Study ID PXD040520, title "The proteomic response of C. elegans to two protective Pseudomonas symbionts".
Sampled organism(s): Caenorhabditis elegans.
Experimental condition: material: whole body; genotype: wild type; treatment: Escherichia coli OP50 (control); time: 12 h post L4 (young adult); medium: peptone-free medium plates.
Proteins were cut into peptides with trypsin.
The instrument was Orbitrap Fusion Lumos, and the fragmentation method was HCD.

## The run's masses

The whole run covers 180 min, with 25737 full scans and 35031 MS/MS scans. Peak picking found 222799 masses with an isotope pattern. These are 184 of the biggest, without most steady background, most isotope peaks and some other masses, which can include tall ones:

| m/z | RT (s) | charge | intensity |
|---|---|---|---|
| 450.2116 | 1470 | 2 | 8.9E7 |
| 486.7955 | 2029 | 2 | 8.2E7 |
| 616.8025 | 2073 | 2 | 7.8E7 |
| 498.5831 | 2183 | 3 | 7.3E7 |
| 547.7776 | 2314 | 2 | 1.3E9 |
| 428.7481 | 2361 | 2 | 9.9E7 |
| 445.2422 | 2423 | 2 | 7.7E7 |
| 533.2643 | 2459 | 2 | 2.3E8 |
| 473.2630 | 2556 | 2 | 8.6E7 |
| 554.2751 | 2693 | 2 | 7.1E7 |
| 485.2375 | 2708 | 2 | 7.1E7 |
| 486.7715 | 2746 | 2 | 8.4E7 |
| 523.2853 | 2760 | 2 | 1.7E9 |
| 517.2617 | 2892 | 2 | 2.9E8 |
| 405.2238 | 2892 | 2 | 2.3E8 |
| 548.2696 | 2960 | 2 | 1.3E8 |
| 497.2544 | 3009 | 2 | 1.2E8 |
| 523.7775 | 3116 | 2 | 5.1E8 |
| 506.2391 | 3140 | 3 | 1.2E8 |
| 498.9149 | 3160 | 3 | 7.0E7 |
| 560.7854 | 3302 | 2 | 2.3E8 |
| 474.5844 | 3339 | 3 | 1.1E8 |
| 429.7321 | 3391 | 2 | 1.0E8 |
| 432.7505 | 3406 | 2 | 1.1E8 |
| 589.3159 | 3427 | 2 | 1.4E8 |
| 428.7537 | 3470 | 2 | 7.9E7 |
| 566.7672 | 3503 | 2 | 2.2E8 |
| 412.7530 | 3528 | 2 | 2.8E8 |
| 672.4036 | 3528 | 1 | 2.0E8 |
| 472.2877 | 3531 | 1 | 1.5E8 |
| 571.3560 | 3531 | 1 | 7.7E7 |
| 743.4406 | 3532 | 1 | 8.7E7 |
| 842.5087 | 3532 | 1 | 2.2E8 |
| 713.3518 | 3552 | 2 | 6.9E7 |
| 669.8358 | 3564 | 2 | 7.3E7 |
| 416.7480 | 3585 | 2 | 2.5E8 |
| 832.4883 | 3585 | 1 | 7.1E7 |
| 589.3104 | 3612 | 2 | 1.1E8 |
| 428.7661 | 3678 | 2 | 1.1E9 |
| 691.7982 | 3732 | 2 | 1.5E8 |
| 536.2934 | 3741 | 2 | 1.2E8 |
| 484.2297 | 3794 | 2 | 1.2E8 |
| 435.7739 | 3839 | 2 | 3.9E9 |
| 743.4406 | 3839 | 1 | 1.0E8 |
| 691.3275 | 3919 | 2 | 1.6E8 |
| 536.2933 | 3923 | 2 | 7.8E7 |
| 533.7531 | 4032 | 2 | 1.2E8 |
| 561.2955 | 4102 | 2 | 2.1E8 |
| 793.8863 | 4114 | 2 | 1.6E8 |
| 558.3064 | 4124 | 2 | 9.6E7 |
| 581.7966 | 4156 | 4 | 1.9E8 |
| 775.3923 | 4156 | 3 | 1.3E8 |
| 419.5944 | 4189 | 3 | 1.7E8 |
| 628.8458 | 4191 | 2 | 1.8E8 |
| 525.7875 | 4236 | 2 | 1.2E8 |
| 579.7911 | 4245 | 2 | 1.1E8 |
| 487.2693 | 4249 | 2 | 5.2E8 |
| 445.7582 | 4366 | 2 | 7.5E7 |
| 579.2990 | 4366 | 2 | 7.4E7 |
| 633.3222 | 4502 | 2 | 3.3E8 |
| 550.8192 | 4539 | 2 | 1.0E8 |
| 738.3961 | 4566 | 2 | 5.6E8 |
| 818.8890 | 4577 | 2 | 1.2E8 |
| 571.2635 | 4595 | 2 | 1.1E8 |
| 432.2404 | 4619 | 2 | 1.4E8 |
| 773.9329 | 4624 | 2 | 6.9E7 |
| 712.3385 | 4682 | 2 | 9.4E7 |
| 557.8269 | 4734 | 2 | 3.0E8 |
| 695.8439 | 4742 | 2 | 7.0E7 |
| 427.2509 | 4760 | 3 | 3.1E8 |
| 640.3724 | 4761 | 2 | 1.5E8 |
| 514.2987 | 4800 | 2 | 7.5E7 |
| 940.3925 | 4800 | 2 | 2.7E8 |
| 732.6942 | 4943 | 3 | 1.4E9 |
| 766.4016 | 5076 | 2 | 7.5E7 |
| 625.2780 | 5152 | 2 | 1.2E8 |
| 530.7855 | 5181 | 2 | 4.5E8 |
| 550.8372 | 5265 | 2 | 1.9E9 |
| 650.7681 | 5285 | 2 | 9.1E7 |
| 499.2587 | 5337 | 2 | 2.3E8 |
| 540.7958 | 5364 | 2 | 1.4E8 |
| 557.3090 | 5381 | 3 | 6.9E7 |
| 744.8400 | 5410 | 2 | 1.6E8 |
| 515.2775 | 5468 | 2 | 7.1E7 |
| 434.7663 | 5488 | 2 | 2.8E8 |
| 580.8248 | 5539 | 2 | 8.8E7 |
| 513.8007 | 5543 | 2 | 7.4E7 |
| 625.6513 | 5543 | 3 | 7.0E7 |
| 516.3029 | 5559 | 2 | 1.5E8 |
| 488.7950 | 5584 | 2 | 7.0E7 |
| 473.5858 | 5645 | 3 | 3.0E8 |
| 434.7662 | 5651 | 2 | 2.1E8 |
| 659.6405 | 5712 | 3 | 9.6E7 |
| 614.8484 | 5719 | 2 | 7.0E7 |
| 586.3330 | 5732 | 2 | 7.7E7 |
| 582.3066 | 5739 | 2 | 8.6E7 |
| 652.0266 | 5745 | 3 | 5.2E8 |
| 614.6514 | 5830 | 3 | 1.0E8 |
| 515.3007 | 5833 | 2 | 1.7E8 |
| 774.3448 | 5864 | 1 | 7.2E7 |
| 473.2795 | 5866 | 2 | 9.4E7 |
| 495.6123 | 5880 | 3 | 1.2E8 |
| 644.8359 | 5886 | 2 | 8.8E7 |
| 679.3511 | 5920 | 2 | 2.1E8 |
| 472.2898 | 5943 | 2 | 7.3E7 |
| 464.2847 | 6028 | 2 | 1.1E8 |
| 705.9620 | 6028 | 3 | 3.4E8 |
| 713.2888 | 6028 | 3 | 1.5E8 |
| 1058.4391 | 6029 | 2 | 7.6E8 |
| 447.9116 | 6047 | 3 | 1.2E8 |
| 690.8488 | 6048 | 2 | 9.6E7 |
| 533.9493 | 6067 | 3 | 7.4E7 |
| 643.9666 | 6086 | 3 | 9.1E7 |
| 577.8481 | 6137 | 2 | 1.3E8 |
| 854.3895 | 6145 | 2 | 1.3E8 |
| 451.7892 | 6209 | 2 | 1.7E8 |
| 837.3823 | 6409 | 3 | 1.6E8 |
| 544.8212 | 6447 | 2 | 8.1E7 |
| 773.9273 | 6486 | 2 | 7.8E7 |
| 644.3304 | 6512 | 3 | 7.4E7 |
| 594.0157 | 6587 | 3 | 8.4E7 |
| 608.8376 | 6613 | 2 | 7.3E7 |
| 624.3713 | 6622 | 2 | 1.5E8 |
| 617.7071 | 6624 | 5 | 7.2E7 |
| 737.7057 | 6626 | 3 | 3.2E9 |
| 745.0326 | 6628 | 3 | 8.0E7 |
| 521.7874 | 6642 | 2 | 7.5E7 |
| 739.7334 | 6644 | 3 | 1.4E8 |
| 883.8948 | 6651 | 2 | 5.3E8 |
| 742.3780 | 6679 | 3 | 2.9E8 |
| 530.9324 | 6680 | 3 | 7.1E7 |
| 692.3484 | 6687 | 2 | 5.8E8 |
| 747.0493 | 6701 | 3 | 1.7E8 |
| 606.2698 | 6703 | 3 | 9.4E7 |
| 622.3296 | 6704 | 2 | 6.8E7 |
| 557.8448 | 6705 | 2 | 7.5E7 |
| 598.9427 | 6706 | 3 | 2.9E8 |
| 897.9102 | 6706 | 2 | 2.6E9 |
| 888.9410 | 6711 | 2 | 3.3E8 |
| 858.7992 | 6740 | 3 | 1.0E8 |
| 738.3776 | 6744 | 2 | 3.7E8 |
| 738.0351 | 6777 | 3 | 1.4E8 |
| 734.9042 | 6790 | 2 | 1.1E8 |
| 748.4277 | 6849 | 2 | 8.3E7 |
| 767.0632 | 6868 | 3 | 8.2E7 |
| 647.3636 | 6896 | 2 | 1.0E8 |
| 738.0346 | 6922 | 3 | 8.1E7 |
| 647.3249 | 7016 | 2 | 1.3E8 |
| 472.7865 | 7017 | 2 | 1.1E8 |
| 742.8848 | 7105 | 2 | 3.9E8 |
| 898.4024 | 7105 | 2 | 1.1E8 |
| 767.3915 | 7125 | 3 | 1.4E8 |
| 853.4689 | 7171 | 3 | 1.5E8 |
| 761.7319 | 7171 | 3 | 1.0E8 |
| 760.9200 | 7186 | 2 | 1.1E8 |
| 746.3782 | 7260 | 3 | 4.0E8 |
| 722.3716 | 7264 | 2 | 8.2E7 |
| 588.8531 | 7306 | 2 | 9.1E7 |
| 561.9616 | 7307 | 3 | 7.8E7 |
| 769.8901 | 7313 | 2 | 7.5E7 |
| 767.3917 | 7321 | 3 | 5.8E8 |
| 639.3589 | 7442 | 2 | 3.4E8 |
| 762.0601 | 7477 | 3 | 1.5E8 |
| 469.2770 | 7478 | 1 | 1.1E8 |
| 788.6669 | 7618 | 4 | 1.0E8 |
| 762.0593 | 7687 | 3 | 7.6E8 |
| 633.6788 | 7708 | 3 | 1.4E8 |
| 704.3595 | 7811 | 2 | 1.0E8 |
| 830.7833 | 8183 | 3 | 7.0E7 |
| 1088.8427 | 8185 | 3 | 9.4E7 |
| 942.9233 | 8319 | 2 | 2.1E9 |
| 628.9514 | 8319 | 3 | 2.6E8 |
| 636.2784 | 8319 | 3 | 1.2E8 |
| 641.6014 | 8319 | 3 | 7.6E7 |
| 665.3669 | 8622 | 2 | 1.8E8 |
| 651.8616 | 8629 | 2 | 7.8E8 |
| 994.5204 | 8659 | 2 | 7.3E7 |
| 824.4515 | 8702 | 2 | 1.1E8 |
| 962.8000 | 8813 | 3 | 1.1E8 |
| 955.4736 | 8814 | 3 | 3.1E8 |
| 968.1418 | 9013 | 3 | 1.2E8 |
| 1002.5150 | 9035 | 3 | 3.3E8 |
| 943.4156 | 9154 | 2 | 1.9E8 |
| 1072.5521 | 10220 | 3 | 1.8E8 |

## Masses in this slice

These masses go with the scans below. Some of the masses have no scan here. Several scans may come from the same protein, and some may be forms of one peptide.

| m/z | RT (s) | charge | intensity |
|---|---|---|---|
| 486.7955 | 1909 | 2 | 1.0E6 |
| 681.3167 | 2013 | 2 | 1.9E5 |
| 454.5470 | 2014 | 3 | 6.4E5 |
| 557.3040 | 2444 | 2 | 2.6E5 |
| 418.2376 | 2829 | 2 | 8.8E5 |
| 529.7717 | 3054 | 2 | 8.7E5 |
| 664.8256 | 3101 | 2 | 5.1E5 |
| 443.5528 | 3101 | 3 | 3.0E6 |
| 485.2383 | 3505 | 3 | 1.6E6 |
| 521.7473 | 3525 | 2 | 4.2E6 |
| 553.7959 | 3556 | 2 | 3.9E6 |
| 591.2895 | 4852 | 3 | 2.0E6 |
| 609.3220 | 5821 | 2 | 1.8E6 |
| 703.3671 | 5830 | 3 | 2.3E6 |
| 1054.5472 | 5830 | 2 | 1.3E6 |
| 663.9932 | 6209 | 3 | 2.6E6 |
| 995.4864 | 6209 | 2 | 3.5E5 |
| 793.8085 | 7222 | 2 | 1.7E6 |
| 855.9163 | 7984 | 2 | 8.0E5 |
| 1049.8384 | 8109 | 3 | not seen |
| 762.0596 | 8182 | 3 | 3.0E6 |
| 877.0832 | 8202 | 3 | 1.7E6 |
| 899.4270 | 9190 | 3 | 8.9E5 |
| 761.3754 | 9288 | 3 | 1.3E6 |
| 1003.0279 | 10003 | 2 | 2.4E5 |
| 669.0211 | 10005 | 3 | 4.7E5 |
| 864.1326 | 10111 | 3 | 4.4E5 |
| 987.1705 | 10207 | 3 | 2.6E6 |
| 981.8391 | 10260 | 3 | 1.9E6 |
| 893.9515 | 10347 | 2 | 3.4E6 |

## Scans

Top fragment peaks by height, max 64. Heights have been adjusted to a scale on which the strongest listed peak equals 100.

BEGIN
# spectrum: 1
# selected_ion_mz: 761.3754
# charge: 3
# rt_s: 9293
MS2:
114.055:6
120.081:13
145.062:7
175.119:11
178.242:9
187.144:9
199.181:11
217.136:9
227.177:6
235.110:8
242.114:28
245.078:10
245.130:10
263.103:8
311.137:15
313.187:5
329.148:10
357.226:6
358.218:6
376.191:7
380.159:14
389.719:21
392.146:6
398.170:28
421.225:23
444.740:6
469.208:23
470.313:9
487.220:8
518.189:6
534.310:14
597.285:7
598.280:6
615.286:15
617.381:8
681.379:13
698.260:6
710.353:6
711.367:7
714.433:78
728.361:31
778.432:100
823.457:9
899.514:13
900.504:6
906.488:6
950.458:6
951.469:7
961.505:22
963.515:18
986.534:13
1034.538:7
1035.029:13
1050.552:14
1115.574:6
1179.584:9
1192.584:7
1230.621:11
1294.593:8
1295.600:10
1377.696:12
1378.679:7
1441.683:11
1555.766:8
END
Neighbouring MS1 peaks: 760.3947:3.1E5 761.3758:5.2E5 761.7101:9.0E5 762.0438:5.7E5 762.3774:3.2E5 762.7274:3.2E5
Peak assignments: y6 778.432 | y6-CH4SO 714.433 | b7 728.361 | b4-H2O 398.170 | b2 242.114 | b5-H2O 469.208 | y3 421.225 | y6^2 389.719 | y8 963.515 | b3-H2O 311.137 | y9 1050.552 | y4 534.310 | immonium F 120.081 | y8-CH4SO 899.514 | y5 681.379 | y12 1441.683 | y11-CH4SO 1230.621 | int(LL-CO) 199.181 | y1 175.119 | b3 329.148 | int(DE) 245.078 | int(PF) 245.130 | y4-CH4SO 470.313 | y10 1179.584 | int(PF-CO) 217.136 | int(FD) 263.103 | y5-CH4SO 617.381 | b5 487.220 | int(FD-CO) 235.110 | int(SG) 145.062 | int(LFD) 376.191 | int(FDE) 392.146 | b7-H2O 710.353 | int(LL) 227.177 | b1 114.055 | y3-CH4SO 357.226 | y7 906.488 | int(AQL) 313.187
ID: (ac)-AQSSAQLLFDESGQPFIVM(ox)R (99%)

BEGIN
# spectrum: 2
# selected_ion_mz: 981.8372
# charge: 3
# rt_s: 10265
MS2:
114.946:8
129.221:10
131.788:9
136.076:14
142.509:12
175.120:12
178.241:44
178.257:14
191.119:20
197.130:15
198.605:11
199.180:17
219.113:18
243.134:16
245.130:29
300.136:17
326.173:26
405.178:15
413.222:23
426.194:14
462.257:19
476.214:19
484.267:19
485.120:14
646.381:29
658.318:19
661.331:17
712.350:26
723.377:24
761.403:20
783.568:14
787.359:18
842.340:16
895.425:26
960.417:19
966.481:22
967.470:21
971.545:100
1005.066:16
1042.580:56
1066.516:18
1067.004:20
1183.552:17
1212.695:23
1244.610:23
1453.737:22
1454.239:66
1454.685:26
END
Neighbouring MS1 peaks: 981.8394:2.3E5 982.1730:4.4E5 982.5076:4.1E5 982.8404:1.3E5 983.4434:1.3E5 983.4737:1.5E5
Peak assignments: y9 971.545 | y10 1042.580 | y6 646.381 | int(PID) 326.173 | y12 1212.695 | int(IPMA) 413.222 | a2 191.119 | y7 761.403 | y4 462.257 | b5 476.214 | b2 219.113 | b8-H2O 787.359 | int(PMA) 300.136 | b4 405.178
ID: AFADALESIPMALAENSGLAPIDALSDLK (90%)

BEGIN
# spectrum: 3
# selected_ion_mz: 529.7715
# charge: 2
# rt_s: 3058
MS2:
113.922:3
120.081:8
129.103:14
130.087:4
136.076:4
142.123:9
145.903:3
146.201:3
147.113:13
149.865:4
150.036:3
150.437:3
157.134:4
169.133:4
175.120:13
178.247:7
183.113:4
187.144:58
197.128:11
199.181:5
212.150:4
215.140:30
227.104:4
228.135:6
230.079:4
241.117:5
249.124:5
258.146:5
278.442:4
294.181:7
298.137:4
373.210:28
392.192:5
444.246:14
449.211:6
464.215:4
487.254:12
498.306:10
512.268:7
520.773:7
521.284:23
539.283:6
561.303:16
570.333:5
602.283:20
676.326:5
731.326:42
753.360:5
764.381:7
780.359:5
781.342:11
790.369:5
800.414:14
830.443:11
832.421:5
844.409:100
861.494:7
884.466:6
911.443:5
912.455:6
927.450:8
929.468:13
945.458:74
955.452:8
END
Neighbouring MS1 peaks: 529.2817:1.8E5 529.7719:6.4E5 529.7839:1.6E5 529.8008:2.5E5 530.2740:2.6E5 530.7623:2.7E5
Peak assignments: y7 844.409 | y8 945.458 | a2 187.144 | y6 731.326 | b2 215.140 | y3 373.210 | y5 602.283 | y1-H2O 129.103 | y1 147.113 | y4 487.254 | b2-H2O 197.128 | y8-H2O 927.450 | prec-H2O^2 520.773 | y2-H2O 258.146 | int(DN) 230.079 | int(PE) 227.104 | y1-NH3 130.087
ID: ITLEDNPEK (99%)

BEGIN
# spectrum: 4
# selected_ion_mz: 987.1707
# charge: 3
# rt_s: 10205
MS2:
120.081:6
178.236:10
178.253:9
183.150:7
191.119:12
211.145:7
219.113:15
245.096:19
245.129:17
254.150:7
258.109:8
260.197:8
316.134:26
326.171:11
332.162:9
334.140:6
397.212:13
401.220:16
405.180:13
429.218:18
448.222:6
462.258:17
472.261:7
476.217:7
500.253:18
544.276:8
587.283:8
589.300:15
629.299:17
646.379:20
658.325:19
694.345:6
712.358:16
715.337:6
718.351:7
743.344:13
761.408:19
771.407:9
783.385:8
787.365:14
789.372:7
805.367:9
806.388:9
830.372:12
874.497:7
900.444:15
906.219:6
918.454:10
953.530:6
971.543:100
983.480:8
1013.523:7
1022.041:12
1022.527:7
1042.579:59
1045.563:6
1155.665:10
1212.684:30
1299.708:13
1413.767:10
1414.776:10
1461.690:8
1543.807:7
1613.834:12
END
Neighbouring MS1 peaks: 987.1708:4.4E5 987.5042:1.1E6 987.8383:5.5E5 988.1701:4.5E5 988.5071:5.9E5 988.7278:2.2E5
Against scan 2, the neutral mass is about 16.00 Da heavier. The peaks in common include scan 2's b4, b5, y4, y6, y7, y9, y10 and y12.
Peak assignments: y9 971.543 | y10 1042.579 | y12 1212.684 | int(PM(ox)A) 316.134 | y6 646.379 | int(PM(ox)) 245.096 | y7 761.408 | int(IPM(ox)A) 429.218 | int(PM(ox)ALA) 500.253 | y4 462.258 | int(PM(ox)ALAE) 629.299 | b2 219.113 | b6 589.300 | b9-H2O 900.444 | b8-H2O 787.365 | y13 1299.708 | int(APID) 397.212 | b4 405.180 | a2 191.119 | y16 1613.834 | int(PID) 326.171 | b9 918.454 | y14 13C 1414.776 | y14 1413.767 | y11 1155.665 | int(M(ox)AL) 332.162 | b8 805.367 | int(ADA) 258.109 | y2 260.197 | int(IP) 211.145 | int(IP-CO) 183.150 | y8 874.497 | b5 476.217 | b7 718.351 | immonium F 120.081 | int(FAD) 334.140 | y9-H2O 953.530 | a5 448.222
ID: AFADALESIPM(ox)ALAENSGLAPIDALSDLK (99%)

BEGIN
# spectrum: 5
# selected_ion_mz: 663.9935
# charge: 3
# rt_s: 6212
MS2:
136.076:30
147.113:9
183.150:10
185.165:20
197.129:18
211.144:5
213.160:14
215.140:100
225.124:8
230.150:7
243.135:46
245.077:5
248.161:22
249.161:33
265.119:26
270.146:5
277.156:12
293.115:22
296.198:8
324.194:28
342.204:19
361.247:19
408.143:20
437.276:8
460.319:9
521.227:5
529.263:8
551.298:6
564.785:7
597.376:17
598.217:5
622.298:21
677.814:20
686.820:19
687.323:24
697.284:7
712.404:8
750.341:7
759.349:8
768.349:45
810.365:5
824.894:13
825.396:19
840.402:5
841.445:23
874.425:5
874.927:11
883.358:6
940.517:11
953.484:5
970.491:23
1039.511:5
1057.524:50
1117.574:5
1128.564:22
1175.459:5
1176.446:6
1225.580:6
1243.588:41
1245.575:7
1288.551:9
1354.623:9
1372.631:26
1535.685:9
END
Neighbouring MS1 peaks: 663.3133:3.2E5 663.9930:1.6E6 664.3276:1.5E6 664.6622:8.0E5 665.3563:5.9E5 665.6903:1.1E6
Peak assignments: a2 215.140 | y9 1057.524 | b2 243.135 | y13^2 768.349 | y11 1243.588 | int(LY-CO) 249.161 | immonium Y 136.076 | b3-H2O 324.194 | int(YE-CO) 265.119 | y12 1372.631 | y12^2 13C 687.323 | y7 841.445 | y8 970.491 | int(YE) 293.115 | y2 248.161 | y10 1128.564 | y11^2 622.298 | int(YED) 408.143 | int(IV-CO) 185.165 | y12-H2O^2 677.814 | b3 342.204 | y3 361.247 | y14^2 13C 825.396 | y12^2 686.820 | y5 597.376 | int(IV) 213.160 | y14^2 824.894 | int(LY) 277.156 | y15^2 13C 874.927 | y4 460.319 | y1 147.113 | y12-H2O 1354.623 | y13 1535.685 | b4-H2O 437.276 | y6 712.404 | y9^2 529.263 | y13-H2O^2 759.349 | b2-H2O 225.124 | y2-H2O 230.150 | y10^2 564.785 | y11-H2O 1225.580 | int(ED) 245.077 | y15^2 874.425 | y9-H2O 1039.511 | int(LYED) 521.227
ID: EIVLYEDASEEDHVLTK (99%)

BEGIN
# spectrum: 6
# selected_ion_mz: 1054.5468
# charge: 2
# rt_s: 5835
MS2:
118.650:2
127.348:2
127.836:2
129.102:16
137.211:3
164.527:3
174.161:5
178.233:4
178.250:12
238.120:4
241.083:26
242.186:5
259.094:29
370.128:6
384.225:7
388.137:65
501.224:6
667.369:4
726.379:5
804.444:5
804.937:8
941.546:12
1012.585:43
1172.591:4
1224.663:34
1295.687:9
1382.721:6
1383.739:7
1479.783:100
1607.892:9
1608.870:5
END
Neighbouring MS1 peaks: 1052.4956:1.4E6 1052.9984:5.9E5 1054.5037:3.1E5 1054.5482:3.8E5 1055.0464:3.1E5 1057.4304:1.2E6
Peak assignments: y15 1479.783 | b3 388.137 | y10 1012.585 | y12 1224.663 | b2 259.094 | b2-H2O 241.083 | y9 941.546 | y16 1607.892 | y13 1295.687 | int(KPSA) 384.225 | b4 501.224 | b3-H2O 370.128 | y14 1382.721 | y16^2 804.444 | int(IK) 242.186 | b6 726.379
ID: (ac)-SEEIKPSAPDAPTASPIVTR (90%)

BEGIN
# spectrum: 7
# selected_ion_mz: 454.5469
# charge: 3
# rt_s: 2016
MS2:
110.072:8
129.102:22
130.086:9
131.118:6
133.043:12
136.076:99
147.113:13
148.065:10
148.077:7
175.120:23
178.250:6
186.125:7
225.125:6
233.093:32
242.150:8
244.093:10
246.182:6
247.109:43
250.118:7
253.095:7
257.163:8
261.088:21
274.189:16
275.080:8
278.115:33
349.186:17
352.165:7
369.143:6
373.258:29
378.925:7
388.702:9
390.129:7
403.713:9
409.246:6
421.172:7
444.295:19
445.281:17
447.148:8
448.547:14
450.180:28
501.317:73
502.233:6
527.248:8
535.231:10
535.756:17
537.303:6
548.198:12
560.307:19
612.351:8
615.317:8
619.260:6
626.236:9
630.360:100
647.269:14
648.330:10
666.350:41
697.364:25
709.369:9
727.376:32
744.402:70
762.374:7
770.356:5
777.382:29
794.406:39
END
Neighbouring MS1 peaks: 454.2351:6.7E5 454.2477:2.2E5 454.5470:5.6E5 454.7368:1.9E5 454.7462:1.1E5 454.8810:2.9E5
Peak assignments: immonium Y 136.076 | b7-H2O^2 450.180 | y6 697.364 | y1-H2O 129.102 | y5 560.307 | y9^2 535.756 | y4 445.281 | y6^2 349.186 | b5-H2O 647.269 | prec-H2O^3 448.547 | y1 147.113 | b4-H2O 548.198 | immonium C(cam) 133.043 | b9-H2O^2 535.231 | y1-NH3 130.086 | immonium H 110.072 | y9-NH3^2 527.248 | y2-H2O 257.163 | int(VHD) 352.165
ID: QYC(cam)NVHDIGQK (99%)
Apparently also in the isolation window: YNEGAVVR (2+, m/z 454.24): y1 175.120 | y2 274.189 | b2 278.115 | y3 373.258 | y4 444.295 | y5 501.317 | y6 630.360 | y7 744.402

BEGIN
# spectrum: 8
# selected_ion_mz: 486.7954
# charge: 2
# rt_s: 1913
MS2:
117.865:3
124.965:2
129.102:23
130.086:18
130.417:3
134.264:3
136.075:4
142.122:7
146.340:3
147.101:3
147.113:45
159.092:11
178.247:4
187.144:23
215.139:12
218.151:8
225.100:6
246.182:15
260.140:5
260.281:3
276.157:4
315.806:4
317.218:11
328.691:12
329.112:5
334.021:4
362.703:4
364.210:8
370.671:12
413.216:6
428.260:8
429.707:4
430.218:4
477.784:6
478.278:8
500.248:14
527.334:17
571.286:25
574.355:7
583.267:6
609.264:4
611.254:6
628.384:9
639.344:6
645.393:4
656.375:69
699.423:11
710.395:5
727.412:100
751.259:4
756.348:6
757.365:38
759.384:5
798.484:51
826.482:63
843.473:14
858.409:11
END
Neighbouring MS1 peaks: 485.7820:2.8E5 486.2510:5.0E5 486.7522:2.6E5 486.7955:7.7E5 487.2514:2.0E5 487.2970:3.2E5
Peak assignments: b7 727.412 | b6 656.375 | b8 826.482 | a8 798.484 | y1 147.113 | int(IT-CO) 187.144 | y1-H2O 129.102 | y1-NH3 130.086 | b5 527.334 | y2 246.182 | int(IT) 215.139 | b6^2 328.691 | y3 317.218 | a6 628.384 | prec-NH3^2 478.278 | b4 428.260 | b7^2 364.210 | b6-NH3 639.344
ID: RITGVEAVK (98%)

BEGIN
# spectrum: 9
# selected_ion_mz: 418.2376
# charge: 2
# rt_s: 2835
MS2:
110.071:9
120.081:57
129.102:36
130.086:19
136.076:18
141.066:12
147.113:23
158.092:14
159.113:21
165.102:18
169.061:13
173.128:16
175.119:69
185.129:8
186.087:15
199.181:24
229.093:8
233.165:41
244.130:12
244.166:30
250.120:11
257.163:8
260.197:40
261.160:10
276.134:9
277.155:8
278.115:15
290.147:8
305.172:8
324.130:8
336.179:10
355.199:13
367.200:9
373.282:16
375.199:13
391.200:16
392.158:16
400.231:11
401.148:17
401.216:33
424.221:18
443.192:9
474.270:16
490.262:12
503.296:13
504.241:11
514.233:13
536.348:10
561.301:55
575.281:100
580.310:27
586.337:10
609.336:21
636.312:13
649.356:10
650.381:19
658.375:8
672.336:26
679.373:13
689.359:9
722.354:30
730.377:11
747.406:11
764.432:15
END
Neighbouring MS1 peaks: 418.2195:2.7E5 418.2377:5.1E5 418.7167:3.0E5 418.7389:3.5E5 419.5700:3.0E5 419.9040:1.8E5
Peak assignments: y2 260.197 | y1-H2O 129.102 | b6-NH3 672.336 | y1 147.113 | y1-NH3 130.086 | y5 650.381 | immonium Y 136.076 | int(NYI) 391.200 | y3 373.282 | int(NNY) 392.158 | b2 186.087 | y6 764.432 | a2 158.092 | b2-NH3 169.061 | y6-NH3 747.406 | y4 536.348 | b6 689.359
ID: ANNYILK (99%)

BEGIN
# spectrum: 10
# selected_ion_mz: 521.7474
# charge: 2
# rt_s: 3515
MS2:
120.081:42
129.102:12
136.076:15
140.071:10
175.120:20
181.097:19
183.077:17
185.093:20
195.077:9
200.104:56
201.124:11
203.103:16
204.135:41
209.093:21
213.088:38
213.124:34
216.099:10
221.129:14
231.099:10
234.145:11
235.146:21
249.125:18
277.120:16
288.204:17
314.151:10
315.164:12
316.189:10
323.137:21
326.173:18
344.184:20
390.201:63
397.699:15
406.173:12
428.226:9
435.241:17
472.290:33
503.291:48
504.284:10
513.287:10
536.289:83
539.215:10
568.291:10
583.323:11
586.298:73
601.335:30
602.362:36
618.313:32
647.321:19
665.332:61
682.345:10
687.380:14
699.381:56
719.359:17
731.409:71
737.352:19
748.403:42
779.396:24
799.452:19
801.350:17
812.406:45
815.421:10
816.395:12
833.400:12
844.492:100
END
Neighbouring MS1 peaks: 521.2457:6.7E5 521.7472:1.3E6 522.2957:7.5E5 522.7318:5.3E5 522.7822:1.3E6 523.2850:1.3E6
Peak assignments: y4 536.289 | y5 665.332 | y6 812.406 | y6-CH4SO 748.403 | immonium F 120.081 | b2-H2O 213.088 | y4-CH4SO 472.290 | y5-CH4SO 601.335 | y1 175.120 | y5-H2O 647.321 | y2 288.204 | y3 435.241 | a2 203.103 | y6-H2O^2 397.699 | b2 231.099
ID: ETFETM(ox)IR (99%)

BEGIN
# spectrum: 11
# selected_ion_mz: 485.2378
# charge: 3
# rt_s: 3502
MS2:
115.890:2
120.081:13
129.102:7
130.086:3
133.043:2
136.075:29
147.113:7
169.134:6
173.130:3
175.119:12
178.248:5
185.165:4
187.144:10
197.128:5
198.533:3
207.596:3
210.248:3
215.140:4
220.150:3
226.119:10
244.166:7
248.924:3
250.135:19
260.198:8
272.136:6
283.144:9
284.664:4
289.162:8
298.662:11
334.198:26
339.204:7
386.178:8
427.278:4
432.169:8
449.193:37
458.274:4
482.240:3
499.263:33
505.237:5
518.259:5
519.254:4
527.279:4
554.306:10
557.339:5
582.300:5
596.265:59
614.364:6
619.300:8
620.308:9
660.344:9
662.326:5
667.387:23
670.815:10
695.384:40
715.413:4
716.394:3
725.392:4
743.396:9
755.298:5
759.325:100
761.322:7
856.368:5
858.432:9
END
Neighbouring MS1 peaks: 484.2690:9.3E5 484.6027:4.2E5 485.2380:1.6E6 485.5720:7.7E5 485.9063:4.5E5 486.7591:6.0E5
Peak assignments: y5 759.325 | y4 596.265 | b6 695.384 | y3 449.193 | b4 499.263 | immonium Y 136.075 | a6 667.387 | b4^2 250.135 | immonium F 120.081 | y1 175.119 | b5^2 298.662 | y10^2 670.815 | y3-NH3 432.169 | int(NRD) 386.178 | y2 289.162 | y2-NH3 272.136 | int(PV-CO) 169.134 | int(PV) 197.128 | b4-NH3 482.240 | immonium C(cam) 133.043
ID: LNRDPVYFC(cam)NR (99%)

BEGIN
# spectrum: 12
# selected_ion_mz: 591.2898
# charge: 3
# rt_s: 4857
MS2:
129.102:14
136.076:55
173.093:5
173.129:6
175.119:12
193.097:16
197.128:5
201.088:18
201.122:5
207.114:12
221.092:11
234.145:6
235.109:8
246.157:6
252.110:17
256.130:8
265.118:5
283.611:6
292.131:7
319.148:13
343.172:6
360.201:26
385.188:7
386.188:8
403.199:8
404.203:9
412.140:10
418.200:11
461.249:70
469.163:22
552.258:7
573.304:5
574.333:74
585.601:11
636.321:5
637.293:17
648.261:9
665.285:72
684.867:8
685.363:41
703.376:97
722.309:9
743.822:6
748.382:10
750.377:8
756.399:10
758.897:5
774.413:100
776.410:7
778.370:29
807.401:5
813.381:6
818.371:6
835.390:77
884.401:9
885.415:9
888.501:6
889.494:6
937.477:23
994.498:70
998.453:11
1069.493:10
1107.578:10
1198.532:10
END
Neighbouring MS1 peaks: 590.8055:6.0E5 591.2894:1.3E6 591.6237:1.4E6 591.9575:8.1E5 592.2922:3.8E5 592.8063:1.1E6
Peak assignments: y7 774.413 | y6 703.376 | b8 835.390 | y5 574.333 | b6 665.285 | y4 461.249 | y9 994.498 | immonium Y 136.076 | y6-H2O 685.363 | b7 778.370 | y3 360.201 | y8 937.477 | b4 469.163 | int(AE) 201.088 | b2 252.110 | a6 637.293 | int(GY-CO) 193.097 | y1 175.119 | int(YA-CO) 207.114 | int(GY) 221.092 | b9 998.453 | b8^2 418.200 | y7-H2O 756.399 | y10 1107.578 | b10 1069.493 | b11 1198.532 | b3 412.140 | b6-NH3 648.261 | int(YA) 235.109 | a7 750.377 | int(GYA) 292.131 | b8-NH3 818.371 | b5^2 283.611 | y2 246.157 | y3-NH3 343.172 | int(AE-CO) 173.093 | a8 807.401 | int(PV) 197.128
ID: NHC(cam)GPVIGYAELTNAR (99%)

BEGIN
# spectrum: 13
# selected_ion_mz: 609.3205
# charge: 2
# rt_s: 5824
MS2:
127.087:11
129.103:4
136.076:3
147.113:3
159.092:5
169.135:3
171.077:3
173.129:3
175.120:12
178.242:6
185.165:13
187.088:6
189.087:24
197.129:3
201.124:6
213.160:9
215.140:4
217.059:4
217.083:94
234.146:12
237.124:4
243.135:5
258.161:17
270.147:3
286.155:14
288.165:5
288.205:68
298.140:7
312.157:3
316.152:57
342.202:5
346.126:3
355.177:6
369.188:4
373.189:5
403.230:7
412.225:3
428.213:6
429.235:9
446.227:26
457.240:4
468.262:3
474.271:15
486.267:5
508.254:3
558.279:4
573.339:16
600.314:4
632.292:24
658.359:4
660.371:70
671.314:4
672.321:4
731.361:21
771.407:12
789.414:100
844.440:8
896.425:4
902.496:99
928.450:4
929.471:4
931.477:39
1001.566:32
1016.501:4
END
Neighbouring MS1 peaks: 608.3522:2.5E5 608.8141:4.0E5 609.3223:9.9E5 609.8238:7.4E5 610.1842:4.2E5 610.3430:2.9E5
Peak assignments: y7 789.414 | y8 902.496 | b2 217.083 | y6 660.371 | y2 288.205 | b3 316.152 | y9 1001.566 | a2 189.087 | y5 573.339 | y4 474.271 | int(VL-CO) 185.165 | y1 175.120 | y7-H2O 771.407 | int(VL) 213.160 | b4 429.235 | y3 403.230 | b3-H2O 298.140 | int(LE) 243.135 | int(EVL) 342.202 | int(LE-CO) 215.140 | prec-H2O^2 600.314 | b5 558.279 | y4-NH3 457.240
ID: SEVLESVADIR (99%)
Apparently also in the isolation window: VWSLVGEPDSK (2+, m/z 608.81): y1 147.113 | y2 234.146 | b2 286.155 | b3 373.189 | y4 446.227 | y6 632.292 | y7 731.361 | y8 844.440 | y9 931.477

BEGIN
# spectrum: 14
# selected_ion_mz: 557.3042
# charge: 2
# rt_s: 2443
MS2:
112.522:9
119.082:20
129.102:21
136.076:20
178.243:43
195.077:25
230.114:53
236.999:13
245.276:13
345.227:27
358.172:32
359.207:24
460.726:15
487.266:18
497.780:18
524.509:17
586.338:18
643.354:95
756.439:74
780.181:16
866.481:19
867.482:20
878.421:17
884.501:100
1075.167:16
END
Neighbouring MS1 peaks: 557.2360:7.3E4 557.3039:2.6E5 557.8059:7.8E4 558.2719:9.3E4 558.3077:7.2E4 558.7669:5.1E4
Peak assignments: y8 884.501 | y6 643.354 | y7 756.439 | b2 230.114 | b3 358.172 | y3 359.207 | y8-NH3 867.482 | y8-H2O 866.481 | y9-H2O^2 497.780 | y5 586.338 | y4 487.266
ID: TQQLGVQSPR (99%)

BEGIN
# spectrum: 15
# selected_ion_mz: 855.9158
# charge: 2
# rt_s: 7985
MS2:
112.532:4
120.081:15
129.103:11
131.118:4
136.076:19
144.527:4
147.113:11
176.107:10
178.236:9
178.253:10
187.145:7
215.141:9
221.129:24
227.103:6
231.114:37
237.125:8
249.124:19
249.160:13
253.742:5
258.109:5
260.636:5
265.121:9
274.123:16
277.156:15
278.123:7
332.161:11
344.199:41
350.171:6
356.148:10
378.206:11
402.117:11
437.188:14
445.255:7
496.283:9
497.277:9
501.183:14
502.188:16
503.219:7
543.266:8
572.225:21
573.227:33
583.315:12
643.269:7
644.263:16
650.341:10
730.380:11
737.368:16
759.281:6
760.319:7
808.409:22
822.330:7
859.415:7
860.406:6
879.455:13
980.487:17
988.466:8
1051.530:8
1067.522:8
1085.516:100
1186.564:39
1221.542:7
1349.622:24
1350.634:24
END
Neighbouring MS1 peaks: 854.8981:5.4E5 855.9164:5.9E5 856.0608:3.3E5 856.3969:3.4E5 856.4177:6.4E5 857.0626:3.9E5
Peak assignments: y9 1085.516 | b3-H2O 344.199 | y10 1186.564 | b2-H2O 231.114 | y11 13C 1350.634 | a2 221.129 | y11 1349.622 | b2 249.124 | immonium Y 136.076 | int(LY) 277.156 | immonium F 120.081 | int(LY-CO) 249.160 | y5 583.315 | int(TLY) 378.206 | y1 147.113 | y6 730.380 | int(SYV-H2O) 332.161 | y1-H2O 129.103 | int(PEE) 356.148 | int(YT) 265.121 | y4 496.283 | int(TL) 215.141 | y9-H2O 1067.522 | int(YT-CO) 237.125 | y8 988.466 | y9^2 543.266 | y7 859.415 | int(TL-CO) 187.145 | int(SYV) 350.171 | int(PE) 227.103
ID: FTLYTPEEFSSYVK (99%)

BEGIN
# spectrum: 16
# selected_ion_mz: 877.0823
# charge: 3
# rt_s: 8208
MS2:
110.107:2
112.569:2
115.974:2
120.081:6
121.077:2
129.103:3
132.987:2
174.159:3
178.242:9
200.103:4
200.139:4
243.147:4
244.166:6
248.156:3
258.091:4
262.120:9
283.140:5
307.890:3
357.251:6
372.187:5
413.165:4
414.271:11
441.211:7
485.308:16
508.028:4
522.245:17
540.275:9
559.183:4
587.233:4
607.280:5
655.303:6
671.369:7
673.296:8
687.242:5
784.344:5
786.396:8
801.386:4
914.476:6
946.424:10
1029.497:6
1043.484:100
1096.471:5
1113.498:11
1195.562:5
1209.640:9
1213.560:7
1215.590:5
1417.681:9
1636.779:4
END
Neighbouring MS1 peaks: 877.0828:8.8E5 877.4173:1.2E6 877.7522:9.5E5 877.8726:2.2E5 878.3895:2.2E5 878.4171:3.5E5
Peak assignments: y10 1043.484 | y10^2 522.245 | y5 485.308 | y4 414.271 | b11 1113.498 | y9 946.424 | int(FN) 262.120 | int(PTNQV) 540.275 | y13 1417.681 | b7 673.296 | y8 786.396 | int(PTNQ) 441.211 | y7 671.369 | y3 357.251 | immonium F 120.081 | b11-NH3 1096.471 | b5 372.187 | int(PC(cam)DAD) 559.183 | b3 200.103 | int(PC(cam)) 258.091 | y1-H2O 129.103
ID: AAGATWDPTNQVFNIPC(cam)DADAGPIK (99%)

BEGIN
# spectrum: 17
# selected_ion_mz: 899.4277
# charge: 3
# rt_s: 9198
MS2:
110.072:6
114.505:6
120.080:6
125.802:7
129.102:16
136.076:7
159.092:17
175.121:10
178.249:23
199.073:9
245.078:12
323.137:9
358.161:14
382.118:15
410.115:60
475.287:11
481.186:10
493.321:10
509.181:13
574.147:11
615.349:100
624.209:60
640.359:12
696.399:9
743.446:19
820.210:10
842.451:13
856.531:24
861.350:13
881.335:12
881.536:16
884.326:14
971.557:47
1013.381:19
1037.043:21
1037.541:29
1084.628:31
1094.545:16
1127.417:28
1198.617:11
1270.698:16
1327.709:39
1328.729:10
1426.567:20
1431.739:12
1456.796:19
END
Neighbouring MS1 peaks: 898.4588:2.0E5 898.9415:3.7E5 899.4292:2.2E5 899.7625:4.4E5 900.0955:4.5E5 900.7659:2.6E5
Peak assignments: y5 615.349 | b5 624.209 | b3 410.115 | y8 971.557 | y9 1084.628 | y17^2 13C 1037.541 | b9 1127.417 | y7 856.531 | y17^2 1037.043 | b12 1426.567 | y12 1456.796 | y6 743.446 | b8 1013.381 | immonium W 159.092 | y18^2 1094.545 | y10 1270.698 | a3 382.118 | b7 884.326 | b4 509.181 | y14^2 842.451 | y1 175.121 | a4 481.186 | immonium Y 136.076 | immonium H 110.072
ID: C(pyrocam)EHVDPYENLEGWLDLKPLTER (70%); anything else (30%)

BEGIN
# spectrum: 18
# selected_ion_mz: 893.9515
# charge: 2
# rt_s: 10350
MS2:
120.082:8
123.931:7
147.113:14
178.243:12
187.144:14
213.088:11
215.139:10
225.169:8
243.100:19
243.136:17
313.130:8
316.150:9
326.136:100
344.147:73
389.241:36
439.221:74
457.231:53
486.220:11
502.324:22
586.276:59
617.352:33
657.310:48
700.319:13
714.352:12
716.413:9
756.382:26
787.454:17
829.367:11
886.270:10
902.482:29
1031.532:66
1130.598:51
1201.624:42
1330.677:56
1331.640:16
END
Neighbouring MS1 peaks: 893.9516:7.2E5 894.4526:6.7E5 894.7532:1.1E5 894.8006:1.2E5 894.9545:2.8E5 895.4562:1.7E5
Peak assignments: b3-H2O 326.136 | b4-H2O 439.221 | b3 344.147 | y9 1031.532 | b5 586.276 | y12 1330.677 | b4 457.231 | y10 1130.598 | b6 657.310 | y11 1201.624 | y3 389.241 | y5 617.352 | y8 902.482 | b7 756.382 | y4 502.324 | b2 243.100 | y7 787.454 | int(LE) 243.136 | int(TL-CO) 187.144 | y1 147.113 | int(TL) 215.139 | y6 716.413 | a3 316.150
ID: (ac)-AETLEAVEDAVDILEK (99%)

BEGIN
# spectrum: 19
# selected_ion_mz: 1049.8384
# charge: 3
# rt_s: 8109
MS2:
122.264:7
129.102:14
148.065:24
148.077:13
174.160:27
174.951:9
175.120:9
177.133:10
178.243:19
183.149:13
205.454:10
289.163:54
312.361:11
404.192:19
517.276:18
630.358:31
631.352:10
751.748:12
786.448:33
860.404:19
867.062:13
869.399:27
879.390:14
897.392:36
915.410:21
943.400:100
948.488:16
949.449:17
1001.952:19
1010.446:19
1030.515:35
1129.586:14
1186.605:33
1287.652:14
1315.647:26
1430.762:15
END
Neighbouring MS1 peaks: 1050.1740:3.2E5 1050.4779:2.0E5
Peak assignments: y2 289.163 | y9 1030.515 | y11 1186.605 | y7 786.448 | y5 630.358 | y12 1315.647 | y3 404.192 | b16^2 860.404 | y4 517.276 | y10 1129.586 | b12 1287.652 | y1 175.120
ID: GTAFVHFSTPIEASNC(cam)IEGVEDGVIIDNR (90%)

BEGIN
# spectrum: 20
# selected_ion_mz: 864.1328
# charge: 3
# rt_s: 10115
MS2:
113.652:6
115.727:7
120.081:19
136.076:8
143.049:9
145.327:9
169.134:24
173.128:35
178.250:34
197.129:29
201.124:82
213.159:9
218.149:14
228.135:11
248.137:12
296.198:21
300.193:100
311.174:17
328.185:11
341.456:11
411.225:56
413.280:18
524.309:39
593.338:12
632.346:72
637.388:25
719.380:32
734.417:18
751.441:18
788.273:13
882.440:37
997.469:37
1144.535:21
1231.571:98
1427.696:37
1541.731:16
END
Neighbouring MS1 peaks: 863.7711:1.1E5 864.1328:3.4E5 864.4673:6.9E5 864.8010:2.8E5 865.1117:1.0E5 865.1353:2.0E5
Peak assignments: b3 300.193 | y11 1231.571 | b2 201.124 | y6 632.346 | int(PVVD) 411.225 | int(PVVDL) 524.309 | y8 882.440 | y13 1427.696 | y9 997.469 | a2 173.128 | y7 719.380 | int(PV) 197.129 | int(PV-CO) 169.134 | y10 1144.535 | int(PVV) 296.198 | immonium F 120.081 | b4 413.280 | int(NPV) 311.174 | y14 1541.731 | y2 218.149 | int(VDL) 328.185 | int(IN) 228.135 | int(IV) 213.159 | immonium Y 136.076
ID: SIVLPVVDLINPVSFDYSPSMVAK (99%)

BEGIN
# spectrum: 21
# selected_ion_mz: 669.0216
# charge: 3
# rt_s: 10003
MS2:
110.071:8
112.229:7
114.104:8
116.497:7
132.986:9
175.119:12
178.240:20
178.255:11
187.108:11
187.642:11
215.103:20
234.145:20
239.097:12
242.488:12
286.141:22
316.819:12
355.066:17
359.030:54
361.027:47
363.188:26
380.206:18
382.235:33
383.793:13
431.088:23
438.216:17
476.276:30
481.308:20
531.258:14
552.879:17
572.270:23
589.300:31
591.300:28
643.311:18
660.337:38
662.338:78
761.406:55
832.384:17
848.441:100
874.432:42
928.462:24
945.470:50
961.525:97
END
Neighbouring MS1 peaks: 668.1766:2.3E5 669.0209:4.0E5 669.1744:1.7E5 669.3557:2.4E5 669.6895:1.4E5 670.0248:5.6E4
Peak assignments: y8 848.441 | y9 961.525 | y6 662.338 | y7 761.406 | b9 945.470 | b8 874.432 | b6 660.337 | b5 589.300 | y4 476.276 | y5 591.300 | y3 363.188 | b5-NH3 572.270 | int(AVD) 286.141 | int(VD) 215.103 | y2 234.145 | b6-NH3 643.311 | int(SV) 187.108
ID: QFAEIAVDAVLSVADIESK (99%)

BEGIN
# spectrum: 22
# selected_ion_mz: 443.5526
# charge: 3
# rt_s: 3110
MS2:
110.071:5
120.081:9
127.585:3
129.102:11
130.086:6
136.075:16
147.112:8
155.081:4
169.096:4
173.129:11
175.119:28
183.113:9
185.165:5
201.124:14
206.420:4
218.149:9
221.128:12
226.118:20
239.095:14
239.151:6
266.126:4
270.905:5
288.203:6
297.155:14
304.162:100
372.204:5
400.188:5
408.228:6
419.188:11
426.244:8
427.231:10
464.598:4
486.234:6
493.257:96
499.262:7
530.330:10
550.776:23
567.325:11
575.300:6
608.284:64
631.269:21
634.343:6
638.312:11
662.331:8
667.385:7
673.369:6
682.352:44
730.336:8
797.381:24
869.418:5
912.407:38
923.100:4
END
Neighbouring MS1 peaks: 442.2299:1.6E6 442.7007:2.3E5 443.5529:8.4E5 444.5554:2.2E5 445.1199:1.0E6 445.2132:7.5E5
Peak assignments: y2 304.162 | y8^2 493.257 | y10^2 608.284 | y1 175.119 | y9^2 550.776 | y5 631.269 | a2 201.124 | y3 419.188 | y6 730.336 | int(DDVR) 486.234 | y7-NH3 869.418
ID: IDDVRVPDDER (99%)

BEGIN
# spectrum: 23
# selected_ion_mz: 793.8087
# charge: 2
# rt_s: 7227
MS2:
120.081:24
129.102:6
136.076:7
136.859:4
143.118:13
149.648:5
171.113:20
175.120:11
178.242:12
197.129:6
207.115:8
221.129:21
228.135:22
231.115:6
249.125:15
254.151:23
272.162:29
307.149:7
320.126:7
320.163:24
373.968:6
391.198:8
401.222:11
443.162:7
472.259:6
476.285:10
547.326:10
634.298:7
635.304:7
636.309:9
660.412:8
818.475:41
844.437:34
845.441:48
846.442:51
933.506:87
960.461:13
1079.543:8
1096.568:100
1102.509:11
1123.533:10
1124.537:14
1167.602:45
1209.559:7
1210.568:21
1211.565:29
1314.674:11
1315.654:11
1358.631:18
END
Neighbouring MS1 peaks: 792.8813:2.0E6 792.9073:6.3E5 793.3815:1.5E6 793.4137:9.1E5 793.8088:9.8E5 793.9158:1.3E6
Peak assignments: no assignments
ID: none found

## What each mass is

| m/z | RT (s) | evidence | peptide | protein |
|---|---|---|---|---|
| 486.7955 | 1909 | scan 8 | RITGVEAVK | cct-5 |
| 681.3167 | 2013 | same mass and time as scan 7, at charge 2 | QYC(cam)NVHDIGQK | asp-13 |
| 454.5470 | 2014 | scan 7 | QYC(cam)NVHDIGQK | asp-13 |
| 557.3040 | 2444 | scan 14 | TQQLGVQSPR | Midasin (L8E6W9) |
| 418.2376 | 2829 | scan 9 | ANNYILK | asp-13 |
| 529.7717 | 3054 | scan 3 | ITLEDNPEK | srpa-68 |
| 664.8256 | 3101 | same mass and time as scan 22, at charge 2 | IDDVRVPDDER | cct-5 |
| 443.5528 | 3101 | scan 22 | IDDVRVPDDER | cct-5 |
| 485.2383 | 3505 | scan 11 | LNRDPVYFC(cam)NR | sgt-1 |
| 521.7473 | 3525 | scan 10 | ETFETM(ox)IR | cct-5 |
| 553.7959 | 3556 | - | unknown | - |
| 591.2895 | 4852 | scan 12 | NHC(cam)GPVIGYAELTNAR | asp-13 |
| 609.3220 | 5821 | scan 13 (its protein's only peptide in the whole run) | SEVLESVADIR | DUF19 domain-containing protein (O18224) (rests on one peptide) |
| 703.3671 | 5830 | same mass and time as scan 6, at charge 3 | (ac)-SEEIKPSAPDAPTASPIVTR | sgt-1 |
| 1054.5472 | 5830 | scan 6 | (ac)-SEEIKPSAPDAPTASPIVTR | sgt-1 |
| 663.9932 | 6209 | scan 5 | EIVLYEDASEEDHVLTK | gly-8 |
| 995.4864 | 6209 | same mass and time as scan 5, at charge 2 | EIVLYEDASEEDHVLTK | gly-8 |
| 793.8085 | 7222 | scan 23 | unknown | - |
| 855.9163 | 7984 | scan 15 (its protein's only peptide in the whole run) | FTLYTPEEFSSYVK | mpst-6 (rests on one peptide) |
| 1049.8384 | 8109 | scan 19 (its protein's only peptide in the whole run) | GTAFVHFSTPIEASNC(cam)IEGVEDGVIIDNR | rbm-28 (rests on one peptide) |
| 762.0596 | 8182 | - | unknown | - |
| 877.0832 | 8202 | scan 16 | AAGATWDPTNQVFNIPC(cam)DADAGPIK | asp-13 |
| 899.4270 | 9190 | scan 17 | C(pyrocam)EHVDPYENLEGWLDLKPLTER (uncertain) | gly-8, if the peptide is right |
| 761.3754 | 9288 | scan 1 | (ac)-AQSSAQLLFDESGQPFIVM(ox)R | cct-5 |
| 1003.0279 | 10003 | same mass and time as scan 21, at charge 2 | QFAEIAVDAVLSVADIESK | cct-5 |
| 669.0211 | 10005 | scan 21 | QFAEIAVDAVLSVADIESK | cct-5 |
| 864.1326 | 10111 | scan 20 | SIVLPVVDLINPVSFDYSPSMVAK | gly-8 |
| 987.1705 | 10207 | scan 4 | AFADALESIPM(ox)ALAENSGLAPIDALSDLK | cct-5 |
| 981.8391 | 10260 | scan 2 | AFADALESIPMALAENSGLAPIDALSDLK | cct-5 |
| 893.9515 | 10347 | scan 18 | (ac)-AETLEAVEDAVDILEK | gldi-11 |

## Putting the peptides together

- Scans 1, 2, 4, 8, 10, 21 and 22: 6 peptides of T-complex protein 1 subunit epsilon (cct-5, P47209). These scans cover residues 2-21, 28-36, 183-201, 282-289, 449-477 and 529-539 of its 542 residues.
- Scans 5 and 20: 2 peptides of Probable N-acetylgalactosaminyltransferase 8 (gly-8, O45293). These scans cover residues 141-157 and 226-249 of its 421 residues. Scan 17 may belong here too.
- Scans 6 and 11: 2 peptides of SGTA homodimerisation domain-containing protein (sgt-1, Q21746). These scans cover residues 2-21 and 134-144 of its 337 residues.
- Scans 7, 9, 12 and 16: 4 peptides of Peptidase A1 domain-containing protein (asp-13, Q22972). These scans cover residues 238-253, 297-321, 333-339 and 370-380 of its 389 residues.